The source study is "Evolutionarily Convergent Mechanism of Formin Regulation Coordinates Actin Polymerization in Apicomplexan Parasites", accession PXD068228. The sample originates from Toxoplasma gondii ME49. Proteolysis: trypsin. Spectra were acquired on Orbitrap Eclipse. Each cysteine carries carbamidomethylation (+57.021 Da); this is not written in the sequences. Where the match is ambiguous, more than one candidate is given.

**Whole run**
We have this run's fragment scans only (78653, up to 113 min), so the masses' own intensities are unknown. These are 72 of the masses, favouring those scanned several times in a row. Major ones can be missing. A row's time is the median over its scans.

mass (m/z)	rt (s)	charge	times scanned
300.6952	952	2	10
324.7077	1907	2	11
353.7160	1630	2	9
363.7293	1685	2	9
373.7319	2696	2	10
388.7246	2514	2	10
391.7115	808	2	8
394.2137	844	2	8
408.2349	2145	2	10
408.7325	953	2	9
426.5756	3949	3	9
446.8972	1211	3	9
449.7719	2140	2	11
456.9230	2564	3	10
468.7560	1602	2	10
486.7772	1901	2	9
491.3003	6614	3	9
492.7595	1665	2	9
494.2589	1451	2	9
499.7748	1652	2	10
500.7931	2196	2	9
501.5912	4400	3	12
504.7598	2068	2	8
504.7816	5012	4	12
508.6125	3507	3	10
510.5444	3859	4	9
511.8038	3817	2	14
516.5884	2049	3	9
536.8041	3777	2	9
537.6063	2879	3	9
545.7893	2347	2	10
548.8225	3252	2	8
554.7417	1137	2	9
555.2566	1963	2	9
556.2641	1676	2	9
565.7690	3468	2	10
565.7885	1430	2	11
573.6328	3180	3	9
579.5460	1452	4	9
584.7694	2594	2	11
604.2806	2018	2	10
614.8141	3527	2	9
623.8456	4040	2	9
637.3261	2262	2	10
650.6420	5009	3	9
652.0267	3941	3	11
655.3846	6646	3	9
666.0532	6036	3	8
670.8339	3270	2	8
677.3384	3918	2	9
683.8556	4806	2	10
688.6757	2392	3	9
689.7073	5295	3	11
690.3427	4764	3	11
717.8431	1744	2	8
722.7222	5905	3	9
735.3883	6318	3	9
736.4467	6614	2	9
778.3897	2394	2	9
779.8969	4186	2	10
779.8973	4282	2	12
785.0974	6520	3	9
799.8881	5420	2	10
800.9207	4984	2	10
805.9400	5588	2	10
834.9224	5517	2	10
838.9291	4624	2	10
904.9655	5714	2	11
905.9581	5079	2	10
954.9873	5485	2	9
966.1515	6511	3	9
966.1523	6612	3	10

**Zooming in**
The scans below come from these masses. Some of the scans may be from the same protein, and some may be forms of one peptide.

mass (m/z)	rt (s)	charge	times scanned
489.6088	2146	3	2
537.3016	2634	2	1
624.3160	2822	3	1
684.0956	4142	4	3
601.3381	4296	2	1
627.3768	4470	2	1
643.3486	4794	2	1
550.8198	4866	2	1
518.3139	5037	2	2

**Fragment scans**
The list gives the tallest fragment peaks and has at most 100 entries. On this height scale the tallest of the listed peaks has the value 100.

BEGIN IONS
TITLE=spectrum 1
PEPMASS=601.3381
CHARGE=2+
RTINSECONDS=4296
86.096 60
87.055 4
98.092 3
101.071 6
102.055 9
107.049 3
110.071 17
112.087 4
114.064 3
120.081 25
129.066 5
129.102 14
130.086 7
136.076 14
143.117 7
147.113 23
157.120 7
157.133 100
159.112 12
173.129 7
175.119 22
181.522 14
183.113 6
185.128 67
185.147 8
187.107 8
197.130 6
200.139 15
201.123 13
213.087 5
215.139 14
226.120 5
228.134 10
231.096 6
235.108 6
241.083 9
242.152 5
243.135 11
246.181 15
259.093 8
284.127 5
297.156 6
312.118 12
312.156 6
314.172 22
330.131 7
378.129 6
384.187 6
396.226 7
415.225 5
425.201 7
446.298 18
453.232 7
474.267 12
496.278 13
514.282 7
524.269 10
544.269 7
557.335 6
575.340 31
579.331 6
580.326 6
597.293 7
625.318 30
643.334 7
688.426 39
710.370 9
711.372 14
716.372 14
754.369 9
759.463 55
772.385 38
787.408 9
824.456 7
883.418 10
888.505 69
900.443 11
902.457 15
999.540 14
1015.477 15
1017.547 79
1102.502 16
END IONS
Assigned peaks: 86.096 [imm(L/I)], 102.055 [imm(E)], 129.102 [y(1)-H2O+], 130.086 [y(1)-NH3+], 147.113 [y(1)+], 157.133 [a(2)+], 173.129 [int TV-CO], 183.113 [int TV-H2O], 185.128 [b(2)+], 201.123 [int TV], 213.087 [int ET-H2O], 215.139 [int LE-CO], 231.096 [int ET], 241.083 [int EE-H2O], 243.135 [int LE], 246.181 [y(2)+], 259.093 [int EE], 312.118 [int EEA-H2O], 314.172 [b(3)+], 330.131 [int EEA], 425.201 [b(4)-H2O+], 446.298 [y(4)+], 557.335 [y(5)-H2O+], 575.340 [y(5)+], 688.426 [y(6)+], 759.463 [y(7)+], 888.505 [y(8)+], 999.540 [y(9)-H2O+], 1017.547 [y(9)+]
Candidate peptides:
* ALEEALETVVK - high
From: CDK5 regulatory subunit-associated protein 3 (TGME49_310630, A0A125YLY1)
Apparently also in the isolation window: VSDQFTAMFR (2+), giving 175.119 [y(1)+], 187.107 [b(2)+], 524.269 [y(4)+], 772.385 [y(6)+], 900.443 [y(7)+], 1102.502 [y(9)+]

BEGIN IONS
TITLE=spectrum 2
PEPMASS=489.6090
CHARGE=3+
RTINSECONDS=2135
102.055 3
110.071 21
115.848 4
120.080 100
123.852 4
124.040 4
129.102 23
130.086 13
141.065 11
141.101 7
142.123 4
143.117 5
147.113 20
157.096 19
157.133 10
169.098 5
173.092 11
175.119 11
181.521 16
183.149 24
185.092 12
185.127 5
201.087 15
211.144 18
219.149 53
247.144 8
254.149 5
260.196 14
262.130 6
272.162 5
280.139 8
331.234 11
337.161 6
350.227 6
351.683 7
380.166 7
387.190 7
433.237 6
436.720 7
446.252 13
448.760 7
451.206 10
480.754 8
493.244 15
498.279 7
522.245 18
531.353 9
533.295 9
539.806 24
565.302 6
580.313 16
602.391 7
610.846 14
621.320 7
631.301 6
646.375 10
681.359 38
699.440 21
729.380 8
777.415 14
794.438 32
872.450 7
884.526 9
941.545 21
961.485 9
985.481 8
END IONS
Assigned peaks: 110.071 [imm(H)], 120.080 [imm(F)], 129.102 [y(1)-H2O+], 130.086 [y(1)-NH3+], 141.101 [int AP-CO], 147.113 [y(1)+], 169.098 [int AP], 173.092 [int AT], 219.149 [a(2)+], 247.144 [b(2)+], 254.149 [int ATV-H2O], 260.196 [y(2)+], 272.162 [int ATV], 280.139 [int AAH], 331.234 [y(3)+], 337.161 [int AAHG], 350.227 [y(7)++], 380.166 [int AHGN], 531.353 [y(5)+], 539.806 [y(11)++], 602.391 [y(6)+], 610.846 [y(13)++], 699.440 [y(7)+], 884.526 [y(9)+], 941.545 [y(10)+]
Candidate peptides:
* FVAAHGNAPATVALK - high
From: CDK5 regulatory subunit-associated protein 3 (TGME49_310630, A0A125YLY1)

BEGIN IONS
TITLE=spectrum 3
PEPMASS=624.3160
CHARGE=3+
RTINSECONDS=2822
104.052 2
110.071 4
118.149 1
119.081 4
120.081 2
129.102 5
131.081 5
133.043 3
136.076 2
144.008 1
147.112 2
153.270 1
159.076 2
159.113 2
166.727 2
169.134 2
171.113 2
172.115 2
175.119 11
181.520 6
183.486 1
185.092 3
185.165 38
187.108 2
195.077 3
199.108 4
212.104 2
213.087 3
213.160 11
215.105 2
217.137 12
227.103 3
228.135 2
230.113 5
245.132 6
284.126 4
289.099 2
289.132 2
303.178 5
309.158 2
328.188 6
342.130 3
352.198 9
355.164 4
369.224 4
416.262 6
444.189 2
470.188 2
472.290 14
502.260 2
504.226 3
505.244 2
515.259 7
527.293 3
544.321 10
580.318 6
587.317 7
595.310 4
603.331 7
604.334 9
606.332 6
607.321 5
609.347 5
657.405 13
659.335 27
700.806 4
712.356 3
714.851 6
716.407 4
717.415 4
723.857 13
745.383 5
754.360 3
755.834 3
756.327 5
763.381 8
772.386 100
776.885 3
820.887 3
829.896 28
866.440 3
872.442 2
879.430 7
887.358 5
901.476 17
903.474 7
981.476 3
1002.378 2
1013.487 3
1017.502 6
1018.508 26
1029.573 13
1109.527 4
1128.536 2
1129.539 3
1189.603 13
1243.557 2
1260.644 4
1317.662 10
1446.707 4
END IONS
Assigned peaks: 133.043 [imm(C(cam))], 175.119 [y(1)+], 185.092 [int DP-CO], 185.165 [a(2)+], 187.108 [int VD-CO], 199.108 [int PE-CO], 213.087 [int DP], 213.160 [b(2)+], 215.105 [int VD], 227.103 [int PE], 284.126 [int PEG], 289.099 [int GAC], 289.132 [int CK], 303.178 [y(2)+], 328.188 [b(3)+], 342.130 [int DPE], 355.164 [int PEGA], 416.262 [y(3)+], 515.259 [y(13)+++], 527.293 [y(4)-NH3+], 544.321 [y(4)+], 595.310 [y(9)++], 657.405 [y(5)+], 659.335 [y(11)++], 714.851 [y(12)-H2O++], 723.857 [y(12)++], 763.381 [y(13)-H2O++], 772.386 [y(13)++], 820.887 [y(14)-H2O++], 829.896 [y(14)++], 879.430 [y(15)++], 901.476 [y(7)+], 1029.573 [y(8)+], 1189.603 [y(9)+], 1260.644 [y(10)+], 1317.662 [y(11)+], 1446.707 [y(12)+]
Candidate peptides:
* LVDPEGACKEDIQIQR - high
From: CDK5 regulatory subunit-associated protein 3 (TGME49_310630, A0A125YLY1)

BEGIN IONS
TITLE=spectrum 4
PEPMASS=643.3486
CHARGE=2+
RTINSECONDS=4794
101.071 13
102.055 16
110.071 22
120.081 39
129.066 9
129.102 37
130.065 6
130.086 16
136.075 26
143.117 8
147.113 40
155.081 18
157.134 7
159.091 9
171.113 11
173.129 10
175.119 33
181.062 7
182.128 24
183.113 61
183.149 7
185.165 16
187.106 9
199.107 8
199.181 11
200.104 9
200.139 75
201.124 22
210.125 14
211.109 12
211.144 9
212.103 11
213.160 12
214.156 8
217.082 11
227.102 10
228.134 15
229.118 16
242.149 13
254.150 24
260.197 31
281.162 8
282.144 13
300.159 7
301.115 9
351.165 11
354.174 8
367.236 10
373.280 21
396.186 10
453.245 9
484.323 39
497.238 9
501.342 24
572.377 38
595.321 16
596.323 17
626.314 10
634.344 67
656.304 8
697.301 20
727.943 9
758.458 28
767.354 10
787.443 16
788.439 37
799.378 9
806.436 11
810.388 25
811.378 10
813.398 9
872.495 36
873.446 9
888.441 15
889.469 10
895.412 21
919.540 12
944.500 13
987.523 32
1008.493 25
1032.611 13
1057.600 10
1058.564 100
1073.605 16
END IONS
Assigned peaks: 101.071 [a(1)+], 129.102 [y(1)-H2O+], 130.086 [y(1)-NH3+], 143.117 [int VA-CO], 147.113 [y(1)+], 159.091 [imm(W)], 171.113 [int VA], 200.104 [int AQ], 200.139 [a(2)+], 210.125 [b(2)-H2O+], 211.109 [b(2)-NH3+], 214.156 [int QL-CO], 228.134 [b(2)+], 242.149 [int QL], 260.197 [y(2)+], 281.162 [b(3)-H2O+], 282.144 [b(3)-NH3+], 301.115 [int ADN], 373.280 [y(3)+], 396.186 [b(4)-H2O+], 501.342 [y(4)+], 572.377 [y(5)+], 634.344 [precursor-H2O++], 697.301 [b(6)-NH3+], 758.458 [y(6)+], 767.354 [b(7)-H2O+], 872.495 [y(7)+], 895.412 [b(8)-H2O+], 987.523 [y(8)+], 1008.493 [b(9)-H2O+], 1058.564 [y(9)+]
Candidate peptides:
* QVADNWAQLLK - high
From: CDK5 regulatory subunit-associated protein 3 (TGME49_310630, A0A125YLY1)

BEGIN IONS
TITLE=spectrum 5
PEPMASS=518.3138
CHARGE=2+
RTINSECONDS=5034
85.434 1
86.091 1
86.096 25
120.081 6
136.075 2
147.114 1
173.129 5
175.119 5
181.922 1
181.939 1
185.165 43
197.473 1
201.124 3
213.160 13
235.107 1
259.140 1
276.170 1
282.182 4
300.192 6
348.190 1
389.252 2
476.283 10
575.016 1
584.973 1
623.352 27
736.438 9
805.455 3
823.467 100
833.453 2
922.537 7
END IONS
Assigned peaks: 86.096 [imm(L/I)], 120.081 [imm(F)], 173.129 [int SL-CO], 175.119 [y(1)+], 185.165 [a(2)+], 201.124 [int SL], 213.160 [b(2)+], 235.107 [int FS], 259.140 [y(2)-NH3+], 276.170 [y(2)+], 282.182 [b(3)-H2O+], 300.192 [b(3)+], 348.190 [int SLF], 389.252 [y(3)+], 476.283 [y(4)+], 623.352 [y(5)+], 736.438 [y(6)+], 805.455 [y(7)-H2O+], 823.467 [y(7)+], 922.537 [y(8)+]
Candidate peptides:
* LVSLFSLTR - high
From: CDK5 regulatory subunit-associated protein 3 (TGME49_310630, A0A125YLY1)

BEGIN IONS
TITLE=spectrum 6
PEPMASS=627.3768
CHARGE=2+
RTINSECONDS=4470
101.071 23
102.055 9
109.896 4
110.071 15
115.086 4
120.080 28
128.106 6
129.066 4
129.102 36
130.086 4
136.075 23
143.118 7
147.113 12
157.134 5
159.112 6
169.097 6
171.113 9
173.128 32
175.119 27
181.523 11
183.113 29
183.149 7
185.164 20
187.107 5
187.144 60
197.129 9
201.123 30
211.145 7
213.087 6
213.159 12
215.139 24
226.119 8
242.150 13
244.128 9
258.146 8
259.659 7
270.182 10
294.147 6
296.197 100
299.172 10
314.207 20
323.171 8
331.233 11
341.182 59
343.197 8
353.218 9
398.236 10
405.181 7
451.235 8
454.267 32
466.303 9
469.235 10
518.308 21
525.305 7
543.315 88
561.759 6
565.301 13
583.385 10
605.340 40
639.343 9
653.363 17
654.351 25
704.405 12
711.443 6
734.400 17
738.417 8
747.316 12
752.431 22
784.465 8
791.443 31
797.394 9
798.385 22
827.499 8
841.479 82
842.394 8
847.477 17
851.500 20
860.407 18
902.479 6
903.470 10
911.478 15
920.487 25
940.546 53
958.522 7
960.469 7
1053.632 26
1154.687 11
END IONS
Assigned peaks: 101.071 [imm(Q)], 173.128 [a(2)+], 183.113 [b(2)-H2O+], 201.123 [b(2)+], 270.182 [int LVG], 296.197 [b(3)-H2O+], 299.172 [int GIQ], 314.207 [b(3)+], 331.233 [y(3)+], 341.182 [int PDK], 454.267 [int PDKL], 518.308 [y(10)-H2O++], 525.305 [y(5)-H2O+], 543.315 [y(5)+], 583.385 [b(6)+], 653.363 [y(6)-H2O+], 654.351 [y(6)-NH3+], 711.443 [b(7)+], 784.465 [y(7)+], 841.479 [y(8)+], 940.546 [y(9)+], 1053.632 [y(10)+], 1154.687 [y(11)+]
Candidate peptides:
* VTLVGIQPDKLA - high
From: CDK5 regulatory subunit-associated protein 3 (TGME49_310630, A0A125YLY1)

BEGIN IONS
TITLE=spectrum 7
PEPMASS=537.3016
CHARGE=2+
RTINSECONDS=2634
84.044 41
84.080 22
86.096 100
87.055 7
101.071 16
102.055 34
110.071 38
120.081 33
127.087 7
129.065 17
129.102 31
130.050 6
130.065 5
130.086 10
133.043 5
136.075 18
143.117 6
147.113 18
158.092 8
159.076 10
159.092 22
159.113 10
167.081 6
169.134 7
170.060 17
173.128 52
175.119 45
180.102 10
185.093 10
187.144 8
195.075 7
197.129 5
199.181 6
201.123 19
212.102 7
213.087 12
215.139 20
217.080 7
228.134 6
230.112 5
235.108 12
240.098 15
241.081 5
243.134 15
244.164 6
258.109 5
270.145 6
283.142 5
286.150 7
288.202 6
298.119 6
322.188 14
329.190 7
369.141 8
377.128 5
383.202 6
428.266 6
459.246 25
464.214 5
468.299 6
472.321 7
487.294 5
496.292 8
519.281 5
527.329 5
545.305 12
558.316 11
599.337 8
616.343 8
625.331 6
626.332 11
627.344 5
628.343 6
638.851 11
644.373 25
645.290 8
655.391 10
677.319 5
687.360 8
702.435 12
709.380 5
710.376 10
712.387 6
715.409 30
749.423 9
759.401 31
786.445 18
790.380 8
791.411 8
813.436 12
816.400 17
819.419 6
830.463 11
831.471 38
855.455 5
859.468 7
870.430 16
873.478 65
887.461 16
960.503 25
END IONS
Assigned peaks: 84.044 [imm(E-H2O)], 86.096 [imm(L/I)], 101.071 [imm(Q)], 102.055 [imm(E)], 158.092 [y(1)-NH3+], 173.128 [a(2)+], 175.119 [y(1)+], 201.123 [b(2)+], 212.102 [int SAA-H2O], 230.112 [int SAA], 270.145 [b(3)-H2O+], 286.150 [y(2)-H2O+], 545.305 [y(4)+], 627.344 [y(5)-NH3+], 644.373 [y(5)+], 715.409 [y(6)+], 786.445 [y(7)+], 873.478 [y(8)+]
Candidate peptides:
* SLSAAVQLER - high
From: CDK5 regulatory subunit-associated protein 3 (TGME49_310630, A0A125YLY1)
Apparently also in the isolation window: REPLETEPDEQEEVHFR (4+), giving 322.188 [y(2)+], 383.202 [b(3)+], 459.246 [y(3)+], 558.316 [y(4)+], 625.331 [b(5)+], 687.360 [y(5)+], 816.400 [y(6)+]

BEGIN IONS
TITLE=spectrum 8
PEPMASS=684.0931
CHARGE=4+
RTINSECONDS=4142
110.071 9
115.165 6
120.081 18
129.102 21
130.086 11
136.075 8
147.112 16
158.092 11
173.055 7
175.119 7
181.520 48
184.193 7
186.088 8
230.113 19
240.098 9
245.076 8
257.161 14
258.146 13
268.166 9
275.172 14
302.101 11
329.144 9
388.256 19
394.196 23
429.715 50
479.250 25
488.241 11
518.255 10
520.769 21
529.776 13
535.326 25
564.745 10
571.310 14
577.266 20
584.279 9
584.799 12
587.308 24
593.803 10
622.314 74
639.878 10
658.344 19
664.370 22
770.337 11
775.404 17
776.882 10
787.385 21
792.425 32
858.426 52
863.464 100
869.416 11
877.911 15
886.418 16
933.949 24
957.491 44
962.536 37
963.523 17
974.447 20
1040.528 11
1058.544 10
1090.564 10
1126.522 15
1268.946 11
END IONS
Assigned peaks: 110.071 [imm(H)], 120.081 [imm(F)], 129.102 [y(1)-H2O+], 130.086 [y(1)-NH3+], 147.112 [y(1)+], 158.092 [int QG-CO], 173.055 [int GD], 186.088 [int QG], 230.113 [int TQ], 245.076 [int DE], 257.161 [y(2)-H2O+], 258.146 [y(2)-NH3+], 268.166 [y(4)++], 275.172 [y(2)+], 302.101 [int GDE], 329.144 [int AQE], 388.256 [y(3)+], 394.196 [b(8)++], 429.715 [b(9)++], 479.250 [b(10)++], 488.241 [b(5)+], 520.769 [b(11)-H2O++], 529.776 [b(11)++], 535.326 [y(4)+], 584.799 [b(12)-H2O++], 587.308 [b(6)+], 593.803 [b(12)++], 622.314 [b(13)++], 658.344 [b(7)+], 664.370 [y(5)+], 775.404 [y(6)-NH3+], 787.385 [b(8)+], 792.425 [y(6)+], 858.426 [b(9)+], 863.464 [y(7)+], 877.911 [b(18)-NH3++], 886.418 [b(18)++], 957.491 [b(10)+], 962.536 [y(8)+], 1040.528 [b(11)-H2O+], 1058.544 [b(11)+]
Candidate peptides:
* AAHAHVAEAVTQGVGDEQVAQEFLQK - high
From: CDK5 regulatory subunit-associated protein 3 (TGME49_310630, A0A125YLY1)

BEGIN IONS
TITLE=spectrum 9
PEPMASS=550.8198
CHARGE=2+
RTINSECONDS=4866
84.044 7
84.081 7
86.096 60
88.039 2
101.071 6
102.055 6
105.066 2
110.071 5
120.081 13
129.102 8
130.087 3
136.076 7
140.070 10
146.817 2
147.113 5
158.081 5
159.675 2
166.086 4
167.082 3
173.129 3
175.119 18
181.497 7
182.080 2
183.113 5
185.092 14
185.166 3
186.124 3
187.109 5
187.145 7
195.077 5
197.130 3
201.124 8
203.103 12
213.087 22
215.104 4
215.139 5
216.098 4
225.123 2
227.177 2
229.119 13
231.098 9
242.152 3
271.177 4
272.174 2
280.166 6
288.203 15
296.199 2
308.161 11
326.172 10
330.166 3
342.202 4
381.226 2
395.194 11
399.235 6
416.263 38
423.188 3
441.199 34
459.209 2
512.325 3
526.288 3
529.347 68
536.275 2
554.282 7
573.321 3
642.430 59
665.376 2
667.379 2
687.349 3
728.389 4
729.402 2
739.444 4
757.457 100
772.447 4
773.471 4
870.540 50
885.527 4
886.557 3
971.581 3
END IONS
Assigned peaks: 84.044 [imm(E-H2O)], 86.096 [imm(L/I)], 88.039 [imm(D)], 101.071 [imm(Q)], 102.055 [a(1)+], 175.119 [y(1)+], 187.145 [int TL-CO], 197.130 [int TL-H2O], 201.124 [int LD-CO], 203.103 [a(2)+], 213.087 [b(2)-H2O+], 215.139 [int TL], 227.177 [int LL], 229.119 [int LD], 231.098 [b(2)+], 242.152 [int LQ], 271.177 [y(2)-NH3+], 288.203 [y(2)+], 326.172 [b(3)-H2O+], 330.166 [int TLD], 342.202 [int LDL], 399.235 [y(3)-NH3+], 416.263 [y(3)+], 441.199 [b(4)-H2O+], 459.209 [b(4)+], 512.325 [y(4)-NH3+], 529.347 [y(4)+], 554.282 [b(5)-H2O+], 642.430 [y(5)+], 739.444 [y(6)-H2O+], 757.457 [y(6)+], 870.540 [y(7)+], 971.581 [y(8)+]
Candidate peptides:
* ETLDLLQLR - high
From: CDK5 regulatory subunit-associated protein 3 (TGME49_310630, A0A125YLY1)

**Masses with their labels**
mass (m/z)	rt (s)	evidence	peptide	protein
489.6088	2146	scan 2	FVAAHGNAPATVALK	CDK5 regulatory subunit-associated protein 3 (A0A125YLY1)
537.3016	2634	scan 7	SLSAAVQLER	CDK5 regulatory subunit-associated protein 3 (A0A125YLY1)
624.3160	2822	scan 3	LVDPEGACKEDIQIQR	CDK5 regulatory subunit-associated protein 3 (A0A125YLY1)
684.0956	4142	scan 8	AAHAHVAEAVTQGVGDEQVAQEFLQK	CDK5 regulatory subunit-associated protein 3 (A0A125YLY1)
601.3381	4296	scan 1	ALEEALETVVK	CDK5 regulatory subunit-associated protein 3 (A0A125YLY1)
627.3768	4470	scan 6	VTLVGIQPDKLA	CDK5 regulatory subunit-associated protein 3 (A0A125YLY1)
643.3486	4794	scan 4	QVADNWAQLLK	CDK5 regulatory subunit-associated protein 3 (A0A125YLY1)
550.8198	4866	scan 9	ETLDLLQLR	CDK5 regulatory subunit-associated protein 3 (A0A125YLY1)
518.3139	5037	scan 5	LVSLFSLTR	CDK5 regulatory subunit-associated protein 3 (A0A125YLY1)

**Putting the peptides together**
- Scans 1, 2, 3, 4, 5, 6, 7, 8 and 9: 9 peptides of CDK5 regulatory subunit-associated protein 3 (TGME49_310630, A0A125YLY1). These scans cover residues 28-64, 255-285, 421-429, 438-446, 452-461, 490-500 and 504-515 of its 515 residues.